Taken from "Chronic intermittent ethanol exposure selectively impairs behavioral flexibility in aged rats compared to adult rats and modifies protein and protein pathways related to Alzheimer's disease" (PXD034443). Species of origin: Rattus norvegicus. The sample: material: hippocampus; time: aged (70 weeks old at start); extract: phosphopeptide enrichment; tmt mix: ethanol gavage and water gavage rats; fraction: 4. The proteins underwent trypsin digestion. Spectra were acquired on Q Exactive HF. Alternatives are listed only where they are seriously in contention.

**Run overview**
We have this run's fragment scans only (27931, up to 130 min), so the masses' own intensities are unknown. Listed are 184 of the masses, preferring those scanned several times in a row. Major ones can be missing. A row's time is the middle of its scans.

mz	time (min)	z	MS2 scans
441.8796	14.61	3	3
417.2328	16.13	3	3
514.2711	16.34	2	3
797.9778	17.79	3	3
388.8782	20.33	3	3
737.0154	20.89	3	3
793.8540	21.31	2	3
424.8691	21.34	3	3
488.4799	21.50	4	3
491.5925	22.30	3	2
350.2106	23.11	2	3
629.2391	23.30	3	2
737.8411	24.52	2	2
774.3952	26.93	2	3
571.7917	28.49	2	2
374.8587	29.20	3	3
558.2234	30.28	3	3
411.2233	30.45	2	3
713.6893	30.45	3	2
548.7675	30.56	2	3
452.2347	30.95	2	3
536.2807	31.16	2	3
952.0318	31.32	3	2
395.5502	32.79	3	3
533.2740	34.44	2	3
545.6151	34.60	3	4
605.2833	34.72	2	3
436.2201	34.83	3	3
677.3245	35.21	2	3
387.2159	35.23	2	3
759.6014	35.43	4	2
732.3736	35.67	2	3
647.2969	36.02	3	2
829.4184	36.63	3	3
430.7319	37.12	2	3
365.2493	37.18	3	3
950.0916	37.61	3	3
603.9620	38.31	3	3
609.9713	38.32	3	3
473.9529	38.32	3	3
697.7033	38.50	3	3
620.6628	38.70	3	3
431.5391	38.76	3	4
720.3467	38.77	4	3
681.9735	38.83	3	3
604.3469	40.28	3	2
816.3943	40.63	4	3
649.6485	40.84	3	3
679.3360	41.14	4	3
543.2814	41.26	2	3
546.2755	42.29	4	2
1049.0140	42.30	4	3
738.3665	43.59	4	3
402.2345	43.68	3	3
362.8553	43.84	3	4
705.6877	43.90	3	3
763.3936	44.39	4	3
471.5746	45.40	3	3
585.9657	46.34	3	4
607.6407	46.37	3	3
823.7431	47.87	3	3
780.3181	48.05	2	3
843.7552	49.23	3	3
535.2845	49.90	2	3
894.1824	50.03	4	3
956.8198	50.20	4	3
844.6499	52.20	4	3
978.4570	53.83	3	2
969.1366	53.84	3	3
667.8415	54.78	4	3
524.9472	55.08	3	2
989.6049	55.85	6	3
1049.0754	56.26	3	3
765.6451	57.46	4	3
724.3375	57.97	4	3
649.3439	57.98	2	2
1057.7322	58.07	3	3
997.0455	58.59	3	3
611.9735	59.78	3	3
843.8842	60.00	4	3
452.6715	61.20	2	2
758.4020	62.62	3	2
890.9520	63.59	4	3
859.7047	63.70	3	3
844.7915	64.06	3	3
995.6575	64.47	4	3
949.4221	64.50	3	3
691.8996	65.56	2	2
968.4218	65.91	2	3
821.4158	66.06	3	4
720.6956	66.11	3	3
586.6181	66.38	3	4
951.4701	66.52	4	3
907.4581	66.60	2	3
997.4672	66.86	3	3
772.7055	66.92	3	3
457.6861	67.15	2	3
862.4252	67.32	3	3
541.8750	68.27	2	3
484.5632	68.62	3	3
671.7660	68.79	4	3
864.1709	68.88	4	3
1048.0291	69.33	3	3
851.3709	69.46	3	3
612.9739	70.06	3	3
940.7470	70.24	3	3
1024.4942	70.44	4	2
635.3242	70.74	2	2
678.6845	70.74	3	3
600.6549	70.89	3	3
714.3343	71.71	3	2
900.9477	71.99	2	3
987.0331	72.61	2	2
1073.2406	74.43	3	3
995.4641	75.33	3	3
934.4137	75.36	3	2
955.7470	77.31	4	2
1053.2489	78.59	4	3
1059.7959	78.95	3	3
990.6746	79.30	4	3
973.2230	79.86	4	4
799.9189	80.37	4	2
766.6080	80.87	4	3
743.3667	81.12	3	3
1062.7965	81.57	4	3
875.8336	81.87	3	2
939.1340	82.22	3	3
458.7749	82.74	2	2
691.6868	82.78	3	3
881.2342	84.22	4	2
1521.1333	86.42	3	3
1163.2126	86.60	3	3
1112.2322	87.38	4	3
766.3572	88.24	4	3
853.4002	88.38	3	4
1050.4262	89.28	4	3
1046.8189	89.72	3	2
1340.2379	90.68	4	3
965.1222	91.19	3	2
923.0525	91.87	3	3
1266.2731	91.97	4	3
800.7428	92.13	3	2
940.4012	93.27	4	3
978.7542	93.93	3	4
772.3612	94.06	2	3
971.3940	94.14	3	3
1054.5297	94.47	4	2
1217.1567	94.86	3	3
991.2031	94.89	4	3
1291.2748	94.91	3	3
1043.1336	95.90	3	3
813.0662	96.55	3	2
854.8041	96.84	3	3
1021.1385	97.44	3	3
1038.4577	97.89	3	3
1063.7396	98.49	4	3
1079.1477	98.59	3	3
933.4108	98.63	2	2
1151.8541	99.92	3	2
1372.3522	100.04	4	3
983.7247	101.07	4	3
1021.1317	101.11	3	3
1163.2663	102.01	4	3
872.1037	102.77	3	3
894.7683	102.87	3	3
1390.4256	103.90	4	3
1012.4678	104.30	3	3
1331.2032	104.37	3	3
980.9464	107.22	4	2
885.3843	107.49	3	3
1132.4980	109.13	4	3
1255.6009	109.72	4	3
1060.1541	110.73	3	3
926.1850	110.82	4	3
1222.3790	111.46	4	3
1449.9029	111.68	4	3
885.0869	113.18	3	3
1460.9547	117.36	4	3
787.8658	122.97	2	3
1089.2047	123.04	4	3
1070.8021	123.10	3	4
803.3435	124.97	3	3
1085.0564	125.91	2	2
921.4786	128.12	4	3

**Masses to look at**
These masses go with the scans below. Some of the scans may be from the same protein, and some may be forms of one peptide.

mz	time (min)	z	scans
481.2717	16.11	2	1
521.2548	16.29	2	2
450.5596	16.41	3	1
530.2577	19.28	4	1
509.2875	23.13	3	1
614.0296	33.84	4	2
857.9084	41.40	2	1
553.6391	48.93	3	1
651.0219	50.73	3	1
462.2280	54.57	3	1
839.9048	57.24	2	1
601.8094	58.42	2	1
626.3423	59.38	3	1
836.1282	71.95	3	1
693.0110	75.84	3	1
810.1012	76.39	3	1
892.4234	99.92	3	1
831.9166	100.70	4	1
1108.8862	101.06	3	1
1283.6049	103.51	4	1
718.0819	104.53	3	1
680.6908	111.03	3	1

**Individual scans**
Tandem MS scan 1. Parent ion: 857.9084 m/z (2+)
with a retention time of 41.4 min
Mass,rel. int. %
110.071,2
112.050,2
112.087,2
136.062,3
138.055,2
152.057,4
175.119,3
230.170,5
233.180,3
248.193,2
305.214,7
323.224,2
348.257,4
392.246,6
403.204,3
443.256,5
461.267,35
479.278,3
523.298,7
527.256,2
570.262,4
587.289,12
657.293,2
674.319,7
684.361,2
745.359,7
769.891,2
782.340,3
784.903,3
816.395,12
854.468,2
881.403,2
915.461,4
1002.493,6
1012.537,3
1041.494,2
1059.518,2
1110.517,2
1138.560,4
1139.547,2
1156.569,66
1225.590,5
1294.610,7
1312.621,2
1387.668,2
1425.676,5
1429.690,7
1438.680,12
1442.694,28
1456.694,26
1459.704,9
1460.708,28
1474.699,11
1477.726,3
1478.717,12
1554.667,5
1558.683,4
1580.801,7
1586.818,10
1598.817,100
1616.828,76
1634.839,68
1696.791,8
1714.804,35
Candidate: [+304.2071]-SS[+79.9663]PGSVAASPSGGGGR 0.99
Source protein: Oxysterol-binding protein (Osbpl10, F1LWM8)
Matched peaks: y1 175.119, y5 403.204, y7 587.289, y8 674.319, y9 745.359, y10 816.395, y11 915.461, y12 1002.493, y13 1059.518, y14 1156.569, b1 392.246, b8 1041.494, y7-17 570.262, y8-17 657.293, y14-18 1138.560, y14-17 1139.547, b2-98 461.267, b5-18 782.340, b6-18 881.403, b9-18 1110.517, b11-18 1294.610, prec 1714.804, immonium R-17 112.087, intact tag 305.214

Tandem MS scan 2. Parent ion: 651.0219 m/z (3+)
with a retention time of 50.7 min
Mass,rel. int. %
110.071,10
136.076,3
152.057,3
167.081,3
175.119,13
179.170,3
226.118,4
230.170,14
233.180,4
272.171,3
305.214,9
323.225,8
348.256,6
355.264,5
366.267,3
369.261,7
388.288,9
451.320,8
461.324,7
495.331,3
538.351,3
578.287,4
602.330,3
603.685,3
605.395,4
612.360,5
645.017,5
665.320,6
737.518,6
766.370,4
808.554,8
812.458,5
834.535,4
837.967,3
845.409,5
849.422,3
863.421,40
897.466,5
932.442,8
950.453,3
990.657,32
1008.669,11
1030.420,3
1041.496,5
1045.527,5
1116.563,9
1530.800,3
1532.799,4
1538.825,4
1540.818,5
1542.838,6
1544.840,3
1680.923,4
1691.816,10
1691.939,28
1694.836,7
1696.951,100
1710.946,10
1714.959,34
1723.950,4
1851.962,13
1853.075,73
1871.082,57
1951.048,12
Candidate: [+304.2071]-K[+304.2071]AIS[+79.9663]PTSATSSGR 0.99
Source protein: Unconventional myosin-Va (Myo5a, Q9QYF3)
Matched peaks: y1 175.119, y6 578.287, y7 665.320, y8 766.370, y9 863.421, y10 1030.420, b1 737.518, b1(2+) 369.261, b2 808.554, b3(2+) 461.324, y9-18 845.409, y10-98 932.442, y11-98 1045.527, y12-98 1116.563, b4-98 990.657, prec-18(3+) 645.017, prec 1951.048, intact tag 305.214

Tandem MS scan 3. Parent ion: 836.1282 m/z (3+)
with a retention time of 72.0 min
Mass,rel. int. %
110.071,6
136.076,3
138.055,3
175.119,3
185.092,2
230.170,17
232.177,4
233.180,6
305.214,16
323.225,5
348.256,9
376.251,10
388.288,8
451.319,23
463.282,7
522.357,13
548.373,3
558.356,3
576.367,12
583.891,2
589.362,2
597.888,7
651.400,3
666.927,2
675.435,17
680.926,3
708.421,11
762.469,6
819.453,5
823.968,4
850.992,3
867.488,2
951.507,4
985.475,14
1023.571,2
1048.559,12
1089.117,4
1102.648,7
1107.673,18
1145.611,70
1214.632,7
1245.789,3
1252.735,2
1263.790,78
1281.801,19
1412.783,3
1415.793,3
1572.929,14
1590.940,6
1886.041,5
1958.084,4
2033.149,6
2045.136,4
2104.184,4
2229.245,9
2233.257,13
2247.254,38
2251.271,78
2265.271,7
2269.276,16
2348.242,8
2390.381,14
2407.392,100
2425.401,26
Candidate: [+304.2071]-ASLVSK[+304.2071]S[+79.9663]PPDQGEAK[+304.2071] 0.99
Source protein: TOX high mobility group box family member 2 (Tox2, Q76IQ7)
Matched peaks: y1 451.319, y2 522.357, y3 651.400, y4 708.421, y6 951.507, y7 1048.559, y8 1145.611, b1 376.251, b2 463.282, b3 576.367, b4 675.435, b5 762.469, b6(2+) 597.888, y5-17 819.453, y9-98 1214.632, y10-98(2+) 823.968, y11-98(2+) 867.488, y14-98 2033.149, b3-18 558.356, b7-98 1263.790, b8-98(2+) 680.926, b10-98 1572.929, b11-98(2+) 850.992, b14-98 1958.084, a1 348.256, a3 548.373, intact tag 305.214

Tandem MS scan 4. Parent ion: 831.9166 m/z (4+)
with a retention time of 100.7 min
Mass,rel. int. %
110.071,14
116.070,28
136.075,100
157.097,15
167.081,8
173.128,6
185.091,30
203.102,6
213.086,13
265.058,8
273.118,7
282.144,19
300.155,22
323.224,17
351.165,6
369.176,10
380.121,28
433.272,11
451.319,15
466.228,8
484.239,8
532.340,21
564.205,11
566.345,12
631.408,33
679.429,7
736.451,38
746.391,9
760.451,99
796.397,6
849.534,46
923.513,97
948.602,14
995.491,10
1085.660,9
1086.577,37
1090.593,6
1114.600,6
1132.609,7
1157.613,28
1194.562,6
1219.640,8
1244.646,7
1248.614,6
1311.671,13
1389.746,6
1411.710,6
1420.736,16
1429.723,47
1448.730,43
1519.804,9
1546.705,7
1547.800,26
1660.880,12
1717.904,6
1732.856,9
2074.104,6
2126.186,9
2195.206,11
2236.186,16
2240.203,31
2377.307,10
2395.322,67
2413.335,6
Candidate: [+304.2071]-QVVEYYASQGIS[+79.9663]PGAPRPSTPAVTPSPSP 0.50; else [+304.2071]-QVVEYYASQGISPGAPRPST[+79.9663]PAVTPSPSP 0.15; else [+304.2071]-QVVEYYASQGISPGAPRPSTPAVT[+79.9663]PSPSP 0.10; else [+304.2071]-QVVEYYASQGISPGAPRPSTPAVTPSPS[+79.9663]P 0.05
The fragments leave the site open.
Source protein: Copine-6 (Cpne6, A6KH05)
Matched peaks for the leading candidate: y1 116.070, y2 203.102, y3 300.155, y5 484.239, b1 433.272, b2 532.340, b3 631.408, b4 760.451, b5 923.513, b6 1086.577, b7 1157.613, b8 1244.646, b10 1429.723, y2-18 185.091, y3-18 282.144, y4-18 369.176, y5-18 466.228, b10-18 1411.710, b25-98(2+) 1420.736, internal S[+79.9663]P 265.058, internal SQG 273.118, immonium Y 136.075

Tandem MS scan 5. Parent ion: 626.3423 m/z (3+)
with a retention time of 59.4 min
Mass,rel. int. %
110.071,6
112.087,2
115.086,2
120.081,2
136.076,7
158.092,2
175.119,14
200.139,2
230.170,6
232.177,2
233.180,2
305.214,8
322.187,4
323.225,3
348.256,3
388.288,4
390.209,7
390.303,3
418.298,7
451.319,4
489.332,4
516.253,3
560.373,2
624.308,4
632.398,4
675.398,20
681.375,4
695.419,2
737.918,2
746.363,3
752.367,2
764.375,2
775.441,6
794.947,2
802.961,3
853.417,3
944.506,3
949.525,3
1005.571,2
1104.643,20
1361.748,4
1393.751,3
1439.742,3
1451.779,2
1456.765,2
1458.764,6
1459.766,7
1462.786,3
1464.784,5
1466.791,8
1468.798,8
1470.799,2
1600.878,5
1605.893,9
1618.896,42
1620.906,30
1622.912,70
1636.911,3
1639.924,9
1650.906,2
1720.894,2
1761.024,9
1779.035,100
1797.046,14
Candidate: [+304.2071]-LAADVGK[+304.2071]GS[+79.9663]SQR 0.99
Source protein: ADP/ATP translocase 1 (Slc25a4, Q05962)
Matched peaks: y1 175.119, y3 390.209, b1 418.298, b2 489.332, b3 560.373, b4 675.398, b7(2+) 632.398, y1-17 158.092, y5-98 516.253, y7-98 1005.571, y8-98 1104.643, y11-98 1361.748, y11-98(2+) 681.375, b9-98(2+) 695.419, b11-98(2+) 802.961, a1 390.303, immonium R-17 112.087, intact tag 305.214

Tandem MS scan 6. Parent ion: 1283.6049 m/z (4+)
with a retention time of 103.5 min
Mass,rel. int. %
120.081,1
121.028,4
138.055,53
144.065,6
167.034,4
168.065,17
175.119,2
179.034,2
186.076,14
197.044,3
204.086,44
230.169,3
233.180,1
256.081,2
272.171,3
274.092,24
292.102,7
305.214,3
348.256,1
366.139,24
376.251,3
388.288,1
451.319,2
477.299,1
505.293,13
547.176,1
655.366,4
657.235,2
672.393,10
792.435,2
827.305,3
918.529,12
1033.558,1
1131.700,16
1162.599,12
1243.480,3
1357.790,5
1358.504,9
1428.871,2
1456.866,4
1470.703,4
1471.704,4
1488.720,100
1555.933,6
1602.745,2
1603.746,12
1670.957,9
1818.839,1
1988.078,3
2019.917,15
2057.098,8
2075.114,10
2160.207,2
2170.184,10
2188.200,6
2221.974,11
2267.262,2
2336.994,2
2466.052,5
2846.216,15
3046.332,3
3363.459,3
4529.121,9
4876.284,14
Candidate: [+304.2071]-AEPPK[+304.2071]PEVVDSTESIPVS[+79.9663]DEDSDAMVDDPNDEDFVPFRPR 0.95
Source protein: Zinc finger MYM-type containing 3 (Zmym3, A0A8I6A895)
Matched peaks: y1 175.119, y2 272.171, y5 672.393, y7 918.529, y8 1033.558, y9 1162.599, y12 1488.720, y13 1603.746, y17 2019.917, y19 2221.974, y20 2336.994, y21 2466.052, b1 376.251, b2 505.293, b5 1131.700, b7 1357.790, b8 1456.866, b9 1555.933, b10 1670.957, b13 1988.078, b14 2075.114, b15 2188.200, y5-17 655.366, y12-18 1470.703, y12-17 1471.704, y25-98 2846.216, y27-98 3046.332, y30-98 3363.459, y38-98 4529.121, b14-18 2057.098, b15-18 2170.184, a1 348.256, a2 477.299, a8 1428.871, a15 2160.207, immonium F 120.081, intact tag 305.214

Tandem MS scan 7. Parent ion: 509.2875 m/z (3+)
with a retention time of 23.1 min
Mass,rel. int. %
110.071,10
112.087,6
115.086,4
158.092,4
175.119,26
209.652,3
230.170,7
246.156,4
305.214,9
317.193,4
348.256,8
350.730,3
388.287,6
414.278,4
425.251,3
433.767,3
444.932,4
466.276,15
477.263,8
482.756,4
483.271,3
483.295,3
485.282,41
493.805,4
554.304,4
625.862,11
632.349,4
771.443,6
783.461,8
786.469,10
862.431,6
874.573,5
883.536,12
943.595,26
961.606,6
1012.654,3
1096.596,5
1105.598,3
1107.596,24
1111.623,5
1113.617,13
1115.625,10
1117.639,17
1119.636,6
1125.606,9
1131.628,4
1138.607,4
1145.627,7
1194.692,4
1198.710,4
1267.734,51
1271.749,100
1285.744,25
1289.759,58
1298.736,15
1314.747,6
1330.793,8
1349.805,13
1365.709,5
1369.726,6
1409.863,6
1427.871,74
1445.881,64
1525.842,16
Candidate: [+304.2071]-HK[+304.2071]S[+79.9663]PAAAR 0.99
Source protein: Oxysterol-binding protein (Osbpl10, F1LWM8)
Matched peaks: y1 175.119, y2 246.156, y3 317.193, y5 485.282, b2 874.573, y1-17 158.092, y6-98 554.304, y7-98(2+) 493.805, b3-98 943.595, a1 414.278, prec 1525.842, immonium H 110.071, immonium R-17 112.087, intact tag 305.214

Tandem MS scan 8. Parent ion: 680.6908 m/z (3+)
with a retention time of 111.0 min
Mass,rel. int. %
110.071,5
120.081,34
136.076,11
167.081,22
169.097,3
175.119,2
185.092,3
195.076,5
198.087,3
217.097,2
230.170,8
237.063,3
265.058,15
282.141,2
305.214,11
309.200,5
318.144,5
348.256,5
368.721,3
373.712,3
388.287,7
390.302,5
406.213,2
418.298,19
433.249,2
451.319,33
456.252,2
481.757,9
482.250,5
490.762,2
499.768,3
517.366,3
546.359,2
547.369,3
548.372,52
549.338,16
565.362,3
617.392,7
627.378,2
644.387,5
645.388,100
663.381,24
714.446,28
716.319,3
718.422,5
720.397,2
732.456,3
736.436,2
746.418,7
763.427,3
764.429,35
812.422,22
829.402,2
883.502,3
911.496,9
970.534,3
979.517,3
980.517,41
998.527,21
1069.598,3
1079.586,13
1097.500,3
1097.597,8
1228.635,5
Candidate: [+304.2071]-IMNTFSVMPS[+79.9663]PK[+304.2071] 0.99
Source protein: Tubulin beta-2A chain (Tubb2a, P85108) (or a close relative)
Matched peaks: y1 451.319, y2 548.372, y4 812.422, b1 418.298, b2 549.338, b3 663.381, b4 764.429, b5 911.496, b6 998.527, b7 1097.597, b8 1228.635, y3-98 617.392, y3-98(2+) 309.200, y4-98 714.446, b4-18 746.418, b6-18 980.517, b7-18 1079.586, a1 390.302, a4 736.436, a5 883.502, a6 970.534, a7 1069.598, internal PS[+79.9663]-28 237.063, internal PS[+79.9663] 265.058, immonium F 120.081, intact tag 305.214

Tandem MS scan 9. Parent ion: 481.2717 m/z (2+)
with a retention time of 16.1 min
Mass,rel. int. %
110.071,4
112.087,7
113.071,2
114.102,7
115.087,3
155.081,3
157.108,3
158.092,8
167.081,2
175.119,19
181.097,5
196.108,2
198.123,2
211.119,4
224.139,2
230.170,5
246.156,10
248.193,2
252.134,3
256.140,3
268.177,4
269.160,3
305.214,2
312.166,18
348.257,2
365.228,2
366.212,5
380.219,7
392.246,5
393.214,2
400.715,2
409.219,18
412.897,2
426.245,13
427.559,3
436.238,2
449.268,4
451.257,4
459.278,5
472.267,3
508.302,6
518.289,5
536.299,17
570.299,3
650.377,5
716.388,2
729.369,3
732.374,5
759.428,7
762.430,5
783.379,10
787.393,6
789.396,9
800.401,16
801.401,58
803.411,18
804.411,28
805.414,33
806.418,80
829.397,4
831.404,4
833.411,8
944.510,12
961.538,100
Candidate: [+304.2071]-SGSPGPR 0.55
Source protein: MAPK regulated co-repressor interacting protein 2 (Mcrip2, D3ZM07), if the peptide is right
Matched peaks: y1 175.119, y4 426.245, y6 570.299, b1 392.246, b2 449.268, b3 536.299, y1-18 157.108, y1-17 158.092, y3-17 312.166, y4-17 409.219, b3-18 518.289, a3 508.302, prec-18(2+) 472.267, prec 961.538, immonium R-17 112.087, intact tag 305.214

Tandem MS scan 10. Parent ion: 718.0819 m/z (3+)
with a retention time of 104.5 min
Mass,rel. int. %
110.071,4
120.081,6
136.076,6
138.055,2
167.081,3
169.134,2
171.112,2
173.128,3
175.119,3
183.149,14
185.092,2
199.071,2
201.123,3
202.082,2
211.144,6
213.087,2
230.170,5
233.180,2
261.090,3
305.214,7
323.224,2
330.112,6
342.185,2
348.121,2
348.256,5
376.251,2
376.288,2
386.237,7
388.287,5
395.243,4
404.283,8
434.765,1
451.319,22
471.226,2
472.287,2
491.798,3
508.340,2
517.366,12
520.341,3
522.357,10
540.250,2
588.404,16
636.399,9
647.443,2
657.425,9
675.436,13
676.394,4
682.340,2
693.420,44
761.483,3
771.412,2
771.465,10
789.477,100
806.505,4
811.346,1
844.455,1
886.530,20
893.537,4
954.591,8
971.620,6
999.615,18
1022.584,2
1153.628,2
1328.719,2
Candidate: [+304.2071]-VLASNPIMESIGNAK[+304.2071] 0.99
Source protein: Unconventional myosin-Va (Myo5a, Q9QYF3)
Matched peaks: y1 451.319, y2 522.357, y3 636.399, y4 693.420, y5 806.505, y6 893.537, y7 1022.584, y8 1153.628, b1 404.283, b2 517.366, b3 588.404, b4 675.436, b5 789.477, b6 886.530, b7 999.615, y4-17 676.394, y5-17(2+) 395.243, b4-18 657.425, b5-18 771.465, b10-18 1328.719, a1 376.288, a4 647.443, a5 761.483, a7 971.620, internal IG 171.112, internal SI-28 173.128, internal PI-28 183.149, internal SI 201.123, internal SN 202.082, internal PI 211.144, internal ME 261.090, internal MES-18 330.112, internal PIM 342.185, internal MES 348.121, internal PIME 471.226, intact tag 305.214

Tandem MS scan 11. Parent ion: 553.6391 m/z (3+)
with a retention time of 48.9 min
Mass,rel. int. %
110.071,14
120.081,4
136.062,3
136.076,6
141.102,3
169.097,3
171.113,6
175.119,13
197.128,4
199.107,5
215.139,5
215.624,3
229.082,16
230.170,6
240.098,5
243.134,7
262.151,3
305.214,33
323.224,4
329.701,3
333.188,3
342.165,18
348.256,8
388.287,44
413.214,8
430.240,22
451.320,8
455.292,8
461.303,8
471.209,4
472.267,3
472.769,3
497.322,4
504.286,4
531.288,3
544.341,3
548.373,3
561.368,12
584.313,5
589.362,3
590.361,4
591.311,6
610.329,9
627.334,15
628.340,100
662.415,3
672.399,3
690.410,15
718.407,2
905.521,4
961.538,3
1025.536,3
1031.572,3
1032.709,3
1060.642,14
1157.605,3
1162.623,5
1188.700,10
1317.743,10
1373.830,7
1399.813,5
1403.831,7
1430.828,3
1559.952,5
Candidate: [+42.0106]-GEIEQK[+304.2071]PTPASR 0.99
Source protein: FERM, ARHGEF and pleckstrin domain-containing protein 1 (Farp1, F1LYQ8)
Matched peaks: y1 175.119, y2 262.151, y3 333.188, y4 430.240, y4(2+) 215.624, y5 531.288, y6 628.340, y7 1060.642, y8 1188.700, y9 1317.743, y10 1430.828, b2 229.082, b3 342.165, b4 471.209, b6 1031.572, y4-17 413.214, y6-18 610.329, internal PA-28 141.102, internal PA 169.097, internal PT-28 171.113, internal PT 199.107, internal EI-28 215.139, internal EI 243.134, internal QK[+304.2071] 561.368, internal EQK[+304.2071]-18 672.399, internal EQK[+304.2071] 690.410, intact tag 305.214

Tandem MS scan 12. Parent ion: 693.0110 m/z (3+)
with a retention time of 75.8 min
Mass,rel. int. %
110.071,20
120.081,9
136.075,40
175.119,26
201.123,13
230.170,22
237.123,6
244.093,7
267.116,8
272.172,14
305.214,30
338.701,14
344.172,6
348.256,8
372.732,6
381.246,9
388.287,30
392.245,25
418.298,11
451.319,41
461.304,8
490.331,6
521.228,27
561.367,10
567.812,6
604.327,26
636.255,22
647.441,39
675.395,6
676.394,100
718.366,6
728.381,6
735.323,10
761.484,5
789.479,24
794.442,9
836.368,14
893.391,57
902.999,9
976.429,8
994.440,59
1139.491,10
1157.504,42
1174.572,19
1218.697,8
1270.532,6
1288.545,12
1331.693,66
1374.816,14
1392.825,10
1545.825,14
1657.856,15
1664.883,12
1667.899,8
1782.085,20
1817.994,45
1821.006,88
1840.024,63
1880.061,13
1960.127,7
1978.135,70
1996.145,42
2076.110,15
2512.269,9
Candidate: K[+304.2071]GADIMYTGTVDC[+57.0215]WR 0.95
Source protein: ADP/ATP translocase 1 (Slc25a4, Q05962)
Matched peaks: y1 175.119, y3 521.228, y4 636.255, y5 735.323, y6 836.368, y7 893.391, y8 994.440, y9 1157.504, y10 1288.545, b2 490.331, b3 561.367, b4 676.394, b4(2+) 338.701, b5 789.479, y2-17 344.172, y8-18 976.429, y9-18 1139.491, y10-18 1270.532, a5 761.484, internal GAD 244.093, immonium Y 136.075, intact tag 305.214

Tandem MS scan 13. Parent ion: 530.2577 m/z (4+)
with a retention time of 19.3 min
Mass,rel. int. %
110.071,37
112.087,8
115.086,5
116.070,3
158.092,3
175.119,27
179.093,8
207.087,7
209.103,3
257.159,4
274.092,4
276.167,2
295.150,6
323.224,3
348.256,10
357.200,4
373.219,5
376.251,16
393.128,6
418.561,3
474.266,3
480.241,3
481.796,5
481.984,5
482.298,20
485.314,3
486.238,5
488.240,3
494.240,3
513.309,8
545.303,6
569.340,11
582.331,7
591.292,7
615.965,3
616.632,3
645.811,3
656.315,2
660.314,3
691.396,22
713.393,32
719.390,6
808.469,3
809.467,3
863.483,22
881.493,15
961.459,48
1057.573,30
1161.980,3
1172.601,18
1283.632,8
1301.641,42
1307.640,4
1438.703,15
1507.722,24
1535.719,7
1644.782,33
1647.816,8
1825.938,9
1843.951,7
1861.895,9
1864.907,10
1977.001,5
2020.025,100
Candidate: [+304.2071]-AHS[+79.9663]HEDTSRPAATPTR 0.99
Source protein: Signal-induced proliferation-associated protein 1 (Sipa1, Q6I7S1)
Matched peaks: y1 175.119, y2 276.167, y3 373.219, y4 474.266, y5 545.303, y7 713.393, y7(2+) 357.200, y10 1057.573, y11 1172.601, y12 1301.641, y13 1438.703, y13(3+) 480.241, b1 376.251, b2 513.309, b2(2+) 257.159, y1-17 158.092, y12-18 1283.632, y14-98 1507.722, y15-98 1644.782, b3-98 582.331, b4-98 719.390, b9-98 1307.640, b13-98 1647.816, a1 348.256, a2 485.314, immonium H 110.071, immonium R-17 112.087

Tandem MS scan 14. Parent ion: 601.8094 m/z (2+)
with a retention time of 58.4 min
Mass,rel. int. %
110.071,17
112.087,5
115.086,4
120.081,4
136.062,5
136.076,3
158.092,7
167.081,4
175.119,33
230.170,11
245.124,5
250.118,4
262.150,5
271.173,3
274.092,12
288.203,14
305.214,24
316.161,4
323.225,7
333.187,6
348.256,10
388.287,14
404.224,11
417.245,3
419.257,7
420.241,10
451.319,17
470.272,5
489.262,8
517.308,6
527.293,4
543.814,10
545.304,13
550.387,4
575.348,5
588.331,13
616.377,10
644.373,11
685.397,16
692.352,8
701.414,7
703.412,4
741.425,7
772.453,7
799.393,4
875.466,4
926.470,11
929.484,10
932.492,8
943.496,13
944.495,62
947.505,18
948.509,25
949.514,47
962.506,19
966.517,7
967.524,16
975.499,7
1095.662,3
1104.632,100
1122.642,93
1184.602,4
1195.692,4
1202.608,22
Candidate: [+304.2071]-DS[+79.9663]VLAASR 0.99
Source protein: Inositol 1,4,5-trisphosphate-gated calcium channel ITPR1 (Itpr1, P29994)
Matched peaks: y1 175.119, y2 262.150, y3 333.187, y4 404.224, y5 517.308, y6 616.377, b1 420.241, b4 799.393, y1-17 158.092, y2-17 245.124, y3-17 316.161, y7-98 685.397, b2-98 489.262, b3-98 588.331, b4-98 701.414, b5-98 772.453, prec 1202.608, immonium R-17 112.087, intact tag 305.214

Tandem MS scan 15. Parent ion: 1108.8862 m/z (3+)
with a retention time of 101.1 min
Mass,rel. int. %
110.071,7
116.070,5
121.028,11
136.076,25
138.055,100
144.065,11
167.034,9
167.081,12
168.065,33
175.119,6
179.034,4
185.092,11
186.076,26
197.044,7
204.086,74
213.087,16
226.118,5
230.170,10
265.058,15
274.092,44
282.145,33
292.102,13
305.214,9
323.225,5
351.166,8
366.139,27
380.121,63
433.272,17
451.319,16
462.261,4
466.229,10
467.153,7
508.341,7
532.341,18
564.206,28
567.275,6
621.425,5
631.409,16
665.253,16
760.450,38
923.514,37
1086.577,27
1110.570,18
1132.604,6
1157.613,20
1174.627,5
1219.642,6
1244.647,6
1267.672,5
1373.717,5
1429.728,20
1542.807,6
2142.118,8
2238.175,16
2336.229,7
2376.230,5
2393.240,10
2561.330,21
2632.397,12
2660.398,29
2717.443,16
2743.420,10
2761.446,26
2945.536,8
Candidate: [+304.2071]-QVVEYYASQGISPGAPRPSTPAVTPSPS[+79.9663]P 0.98
Source protein: Copine-6 (Cpne6, A6KH05)
Matched peaks: y1 116.070, y3 380.121, y4 467.153, y5 564.206, y6 665.253, b1 433.272, b2 532.341, b3 631.409, b4 760.450, b5 923.514, b6 1086.577, b7 1157.613, b8 1244.647, b10 1429.728, b11 1542.807, b20 2393.240, b22 2561.330, b23 2660.398, b24 2761.446, b26 2945.536, y2-98 185.092, y2-18 265.058, y3-98 282.145, y5-98 466.229, y6-98 567.275, b20-17 2376.230, b24-18 2743.420, a23 2632.397, internal PGA 226.118, immonium Y 136.076, intact tag 305.214

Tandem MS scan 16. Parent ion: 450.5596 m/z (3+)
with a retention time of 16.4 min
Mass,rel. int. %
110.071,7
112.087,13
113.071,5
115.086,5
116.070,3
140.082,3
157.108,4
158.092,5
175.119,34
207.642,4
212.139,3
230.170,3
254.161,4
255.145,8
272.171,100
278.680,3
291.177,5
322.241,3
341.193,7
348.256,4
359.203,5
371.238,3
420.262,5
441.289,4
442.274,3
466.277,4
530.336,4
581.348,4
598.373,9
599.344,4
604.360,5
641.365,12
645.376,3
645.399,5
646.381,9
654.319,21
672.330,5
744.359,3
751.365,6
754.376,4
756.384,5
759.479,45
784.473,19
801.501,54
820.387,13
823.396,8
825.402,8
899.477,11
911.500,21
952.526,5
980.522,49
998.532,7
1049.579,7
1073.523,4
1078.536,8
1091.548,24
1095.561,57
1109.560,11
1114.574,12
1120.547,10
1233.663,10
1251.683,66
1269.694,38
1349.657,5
Candidate: [+304.2071]-HRPTDS[+79.9663]PR 0.99
Source protein: small monomeric GTPase (Rasl10a, A0A8I6ALJ9)
Matched peaks: y1 175.119, y2 272.171, b1 442.274, b2 598.373, b5 911.500, y1-18 157.108, y1-17 158.092, y2-18 254.161, y2-17 255.145, y3-98 341.193, y6-98 654.319, b2-17 581.348, b2-17(2+) 291.177, b6-98 980.522, prec 1349.657, immonium H 110.071, immonium R-17 112.087

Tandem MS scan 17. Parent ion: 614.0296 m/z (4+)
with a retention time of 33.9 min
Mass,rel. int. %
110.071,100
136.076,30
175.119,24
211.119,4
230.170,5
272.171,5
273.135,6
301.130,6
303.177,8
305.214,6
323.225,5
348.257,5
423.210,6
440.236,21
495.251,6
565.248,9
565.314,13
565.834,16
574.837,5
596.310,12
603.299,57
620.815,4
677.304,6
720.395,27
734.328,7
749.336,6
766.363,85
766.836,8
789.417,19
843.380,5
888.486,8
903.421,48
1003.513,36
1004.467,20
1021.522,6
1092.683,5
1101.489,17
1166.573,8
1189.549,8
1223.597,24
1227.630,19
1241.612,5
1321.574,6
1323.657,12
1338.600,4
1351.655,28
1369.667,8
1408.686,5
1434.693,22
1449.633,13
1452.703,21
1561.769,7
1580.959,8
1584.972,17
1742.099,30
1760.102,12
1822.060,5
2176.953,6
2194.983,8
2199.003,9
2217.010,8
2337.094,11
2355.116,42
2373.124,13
Candidate: [+304.2071]-GRSDS[+79.9663]VDYGQTHYYHQR 0.95
Source protein: Protein Smaug homolog 1 (Samd4a, B5DF21)
Matched peaks: y1 175.119, y2 303.177, y3 440.236, y4 603.299, y5 766.363, y6 903.421, y7 1004.467, y9 1189.549, y11(2+) 734.328, b4 720.395, b7 1101.489, b9 1321.574, b10 1449.633, y3-17 423.210, y5-17 749.336, b5-98 789.417, b6-98 888.486, b7-98 1003.513, b8-98 1166.573, b9-98 1223.597, b10-98 1351.655, b11-98 1452.703, b11-18(2+) 766.836, internal HY-28 273.135, internal HY 301.130, immonium H 110.071, immonium Y 136.076, intact tag 305.214

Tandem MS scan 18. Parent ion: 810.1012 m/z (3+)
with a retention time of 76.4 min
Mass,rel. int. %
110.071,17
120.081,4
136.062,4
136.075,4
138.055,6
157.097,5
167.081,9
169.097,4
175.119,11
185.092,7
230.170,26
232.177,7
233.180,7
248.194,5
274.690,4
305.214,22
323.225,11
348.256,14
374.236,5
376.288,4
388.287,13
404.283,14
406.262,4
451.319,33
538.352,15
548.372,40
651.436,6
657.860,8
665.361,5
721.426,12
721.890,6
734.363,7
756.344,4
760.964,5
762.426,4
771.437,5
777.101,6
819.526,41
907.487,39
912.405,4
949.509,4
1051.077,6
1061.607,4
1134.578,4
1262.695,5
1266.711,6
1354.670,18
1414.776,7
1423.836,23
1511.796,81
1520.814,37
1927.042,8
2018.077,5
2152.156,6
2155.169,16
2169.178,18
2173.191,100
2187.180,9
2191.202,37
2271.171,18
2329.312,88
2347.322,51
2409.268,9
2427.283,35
Candidate: [+304.2071]-VC[+57.0215]TLEPGPRQS[+79.9663]PALSK[+304.2071] 0.99
Source protein: FERM, ARHGEF and pleckstrin domain-containing protein 1 (Farp1, F1LYQ8)
Matched peaks: y1 451.319, y2 538.352, y3 651.436, y5 819.526, b1 404.283, b3 665.361, b5 907.487, b9(2+) 657.860, b10(2+) 721.890, y11-98 1423.836, y15-98 1927.042, b11-98 1511.796, a1 376.288, intact tag 305.214

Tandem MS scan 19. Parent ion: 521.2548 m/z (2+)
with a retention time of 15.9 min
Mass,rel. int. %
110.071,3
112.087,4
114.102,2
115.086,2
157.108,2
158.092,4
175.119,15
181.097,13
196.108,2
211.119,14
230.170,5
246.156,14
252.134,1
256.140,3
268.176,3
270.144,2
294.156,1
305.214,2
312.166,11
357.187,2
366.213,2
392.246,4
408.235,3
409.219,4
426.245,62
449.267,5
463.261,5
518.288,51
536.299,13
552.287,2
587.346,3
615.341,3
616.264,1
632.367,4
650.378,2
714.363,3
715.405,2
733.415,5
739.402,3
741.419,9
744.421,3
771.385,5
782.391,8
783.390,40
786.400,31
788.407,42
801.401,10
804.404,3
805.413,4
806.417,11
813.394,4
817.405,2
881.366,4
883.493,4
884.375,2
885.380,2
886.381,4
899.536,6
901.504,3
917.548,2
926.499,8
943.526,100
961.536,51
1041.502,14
Candidate: [+304.2071]-SGS[+79.9663]PGPR 0.80
Source protein: MAPK regulated co-repressor interacting protein 2 (Mcrip2, D3ZM07), if the peptide is right
Matched peaks: y1 175.119, y4 426.245, b1 392.246, b2 449.267, b3 616.264, y1-18 157.108, y1-17 158.092, y3-17 312.166, y4-18 408.235, y4-17 409.219, y6-98 552.287, b3-98 518.288, b4-98 615.341, prec 1041.502, internal PGP 252.134, immonium R-17 112.087, intact tag 305.214

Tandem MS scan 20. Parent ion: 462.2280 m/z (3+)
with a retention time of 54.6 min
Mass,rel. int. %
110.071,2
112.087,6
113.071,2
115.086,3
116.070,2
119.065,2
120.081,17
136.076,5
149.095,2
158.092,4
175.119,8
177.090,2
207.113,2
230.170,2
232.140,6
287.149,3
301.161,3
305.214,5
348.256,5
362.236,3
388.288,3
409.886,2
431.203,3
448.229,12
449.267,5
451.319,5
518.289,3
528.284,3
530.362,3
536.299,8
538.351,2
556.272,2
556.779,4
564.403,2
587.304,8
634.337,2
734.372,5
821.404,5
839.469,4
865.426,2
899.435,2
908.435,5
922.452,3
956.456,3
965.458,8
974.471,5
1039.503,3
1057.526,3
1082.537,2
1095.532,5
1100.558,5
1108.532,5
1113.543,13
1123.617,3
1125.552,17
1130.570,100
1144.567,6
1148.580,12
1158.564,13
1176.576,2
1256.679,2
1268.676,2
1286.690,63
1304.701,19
Candidate: [+304.2071]-GSSFRFS[+79.9663]GR 0.99
Source protein: FERM, ARHGEF and pleckstrin domain-containing protein 1 (Farp1, F1LYQ8)
Matched peaks: y1 175.119, y2 232.140, b1 362.236, b2 449.267, b3 536.299, b5 839.469, y1-17 158.092, y3-98 301.161, y4-98 448.229, b3-18 518.289, b7-98(2+) 528.284, immonium R-17 112.087, immonium F 120.081, intact tag 305.214

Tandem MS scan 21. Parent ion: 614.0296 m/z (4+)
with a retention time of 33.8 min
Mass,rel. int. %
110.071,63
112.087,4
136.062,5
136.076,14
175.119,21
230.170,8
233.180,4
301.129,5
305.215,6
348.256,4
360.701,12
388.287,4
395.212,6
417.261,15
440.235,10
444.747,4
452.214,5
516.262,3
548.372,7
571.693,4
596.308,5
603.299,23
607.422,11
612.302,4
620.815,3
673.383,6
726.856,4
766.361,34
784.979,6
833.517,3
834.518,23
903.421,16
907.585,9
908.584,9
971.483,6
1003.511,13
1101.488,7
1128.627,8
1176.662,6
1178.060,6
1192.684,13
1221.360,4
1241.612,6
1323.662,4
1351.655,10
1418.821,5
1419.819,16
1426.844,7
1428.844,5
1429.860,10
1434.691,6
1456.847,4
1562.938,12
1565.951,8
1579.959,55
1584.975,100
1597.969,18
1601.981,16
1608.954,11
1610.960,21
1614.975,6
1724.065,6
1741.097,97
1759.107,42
Same precursor as scan 17 and at about the same time. Shared peaks include that scan's b7, y1, y3, y4, y5 and y6.
Candidate: [+304.2071]-GRSDS[+79.9663]VDYGQTHYYHQR 0.90; else [+304.2071]-GRS[+79.9663]DSVDYGQTHYYHQR 0.05
The fragments leave the site open.
Source protein: Protein Smaug homolog 1 (Samd4a, B5DF21)
Matched peaks for the leading candidate: y1 175.119, y3 440.235, y4 603.299, y5 766.361, y6 903.421, y6(2+) 452.214, b4(2+) 360.701, b7 1101.488, b5-98(2+) 395.212, b6-98(2+) 444.747, b7-98 1003.511, b9-98(2+) 612.302, b10-98 1351.655, b11-98(2+) 726.856, immonium H 110.071, immonium R-17 112.087, immonium Y 136.076, intact tag 305.215

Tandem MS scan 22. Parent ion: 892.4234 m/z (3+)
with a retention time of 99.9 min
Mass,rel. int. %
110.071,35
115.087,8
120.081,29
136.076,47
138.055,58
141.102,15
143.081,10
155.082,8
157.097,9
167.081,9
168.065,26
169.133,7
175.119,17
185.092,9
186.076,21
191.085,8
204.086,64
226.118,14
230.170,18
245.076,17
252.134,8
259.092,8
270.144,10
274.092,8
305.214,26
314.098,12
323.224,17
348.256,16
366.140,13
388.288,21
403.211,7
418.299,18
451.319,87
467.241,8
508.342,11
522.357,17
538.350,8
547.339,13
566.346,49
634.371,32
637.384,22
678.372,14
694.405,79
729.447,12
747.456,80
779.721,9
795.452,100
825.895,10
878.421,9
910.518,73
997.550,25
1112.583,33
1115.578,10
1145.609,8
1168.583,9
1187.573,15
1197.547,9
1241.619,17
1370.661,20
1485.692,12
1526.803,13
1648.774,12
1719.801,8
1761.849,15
Candidate: [+304.2071]-LESLYSDEEDES[+79.9663]VTGADK[+304.2071] 0.99
Source protein: Solute carrier family 12 member 4 (Slc12a4, Q63632)
Matched peaks: y1 451.319, y2 566.346, y3 637.384, y4 694.405, y5 795.452, b1 418.299, b2 547.339, b3 634.371, b4 747.456, b5 910.518, b6 997.550, b7 1112.583, b8 1241.619, b9 1370.661, b10 1485.692, b4-18 729.447, internal DE 245.076, internal EE 259.092, immonium Y 136.076, intact tag 305.214

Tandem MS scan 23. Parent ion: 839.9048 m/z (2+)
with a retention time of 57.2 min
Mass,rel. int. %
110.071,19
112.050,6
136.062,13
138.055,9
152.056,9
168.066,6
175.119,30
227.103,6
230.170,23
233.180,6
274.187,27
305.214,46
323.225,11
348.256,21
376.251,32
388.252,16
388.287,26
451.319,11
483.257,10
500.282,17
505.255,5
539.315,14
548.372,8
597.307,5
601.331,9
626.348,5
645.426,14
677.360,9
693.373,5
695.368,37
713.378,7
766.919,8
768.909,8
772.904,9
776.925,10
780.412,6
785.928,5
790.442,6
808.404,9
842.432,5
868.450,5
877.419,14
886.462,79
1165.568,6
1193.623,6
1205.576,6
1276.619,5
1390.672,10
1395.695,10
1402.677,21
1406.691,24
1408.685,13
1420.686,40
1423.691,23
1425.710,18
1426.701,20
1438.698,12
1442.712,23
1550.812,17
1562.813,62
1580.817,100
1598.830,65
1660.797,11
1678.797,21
Candidate: [+304.2071]-AYSS[+79.9663]PSTTPEVR 0.95
Source protein: Protein Smaug homolog 1 (Samd4a, B5DF21)
Matched peaks: y1 175.119, y2 274.187, y4 500.282, y5 601.331, y8 886.462, b1 376.251, b2 539.315, b3 626.348, y4-17 483.257, y8-18 868.450, y11-98 1205.576, b4-98 695.368, a1 348.256, prec 1678.797, intact tag 305.214

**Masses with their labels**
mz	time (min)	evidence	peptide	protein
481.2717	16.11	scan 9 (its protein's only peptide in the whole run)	[+304.2071]-SGSPGPR (uncertain)	Mcrip2, if the peptide is right (rests on one peptide)
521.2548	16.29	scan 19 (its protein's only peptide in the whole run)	[+304.2071]-SGS[+79.9663]PGPR (uncertain)	Mcrip2, if the peptide is right (rests on one peptide)
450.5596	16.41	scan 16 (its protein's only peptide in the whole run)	[+304.2071]-HRPTDS[+79.9663]PR	Rasl10a (rests on one peptide)
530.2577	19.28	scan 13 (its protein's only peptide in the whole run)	[+304.2071]-AHS[+79.9663]HEDTSRPAATPTR	Sipa1 (rests on one peptide)
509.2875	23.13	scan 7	[+304.2071]-HK[+304.2071]S[+79.9663]PAAAR	Osbpl10
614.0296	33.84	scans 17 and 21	[+304.2071]-GRSDS[+79.9663]VDYGQTHYYHQR	Samd4a
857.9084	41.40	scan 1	[+304.2071]-SS[+79.9663]PGSVAASPSGGGGR	Osbpl10
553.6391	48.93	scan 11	[+42.0106]-GEIEQK[+304.2071]PTPASR	Farp1
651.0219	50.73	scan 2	[+304.2071]-K[+304.2071]AIS[+79.9663]PTSATSSGR	Myo5a
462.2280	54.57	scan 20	[+304.2071]-GSSFRFS[+79.9663]GR	Farp1
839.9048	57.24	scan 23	[+304.2071]-AYSS[+79.9663]PSTTPEVR	Samd4a
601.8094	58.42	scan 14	[+304.2071]-DS[+79.9663]VLAASR	Itpr1
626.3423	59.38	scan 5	[+304.2071]-LAADVGK[+304.2071]GS[+79.9663]SQR	Slc25a4
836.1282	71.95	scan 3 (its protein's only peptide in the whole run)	[+304.2071]-ASLVSK[+304.2071]S[+79.9663]PPDQGEAK[+304.2071]	Tox2 (rests on one peptide)
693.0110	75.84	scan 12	K[+304.2071]GADIMYTGTVDC[+57.0215]WR	Slc25a4
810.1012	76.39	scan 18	[+304.2071]-VC[+57.0215]TLEPGPRQS[+79.9663]PALSK[+304.2071]	Farp1
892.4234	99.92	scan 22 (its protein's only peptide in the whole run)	[+304.2071]-LESLYSDEEDES[+79.9663]VTGADK[+304.2071]	Slc12a4 (rests on one peptide)
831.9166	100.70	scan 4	[+304.2071]-QVVEYYASQGIS[+79.9663]PGAPRPSTPAVTPSPSP (site uncertain)	Cpne6
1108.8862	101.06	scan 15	[+304.2071]-QVVEYYASQGISPGAPRPSTPAVTPSPS[+79.9663]P	Cpne6
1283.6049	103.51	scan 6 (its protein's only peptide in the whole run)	[+304.2071]-AEPPK[+304.2071]PEVVDSTESIPVS[+79.9663]DEDSDAMVDDPNDEDFVPFRPR	Zmym3 (rests on one peptide)
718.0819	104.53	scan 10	[+304.2071]-VLASNPIMESIGNAK[+304.2071]	Myo5a
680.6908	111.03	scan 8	[+304.2071]-IMNTFSVMPS[+79.9663]PK[+304.2071]	Tubb2a (or a close relative)

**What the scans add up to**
- Scans 1 and 7: 2 peptides of Oxysterol-binding protein (Osbpl10, F1LWM8). These scans cover residues 58-73 and 223-230 of its 766 residues.
- Scans 2 and 10: 2 peptides of Unconventional myosin-Va (Myo5a, Q9QYF3). These scans cover residues 196-210 and 597-609 of its 1828 residues.
- Scans 5 and 12: 2 peptides of ADP/ATP translocase 1 (Slc25a4, Q05962). These scans cover residues 141-152 and 245-259 of its 298 residues.
- Scans 11, 18 and 20: 3 peptides of FERM, ARHGEF and pleckstrin domain-containing protein 1 (Farp1, F1LYQ8). These scans cover residues 2-13, 334-342 and 417-432 of its 1049 residues.
- Scans 17, 21 and 23: 2 peptides of Protein Smaug homolog 1 (Samd4a, B5DF21). These scans cover residues 63-79 and 316-327 of its 610 residues.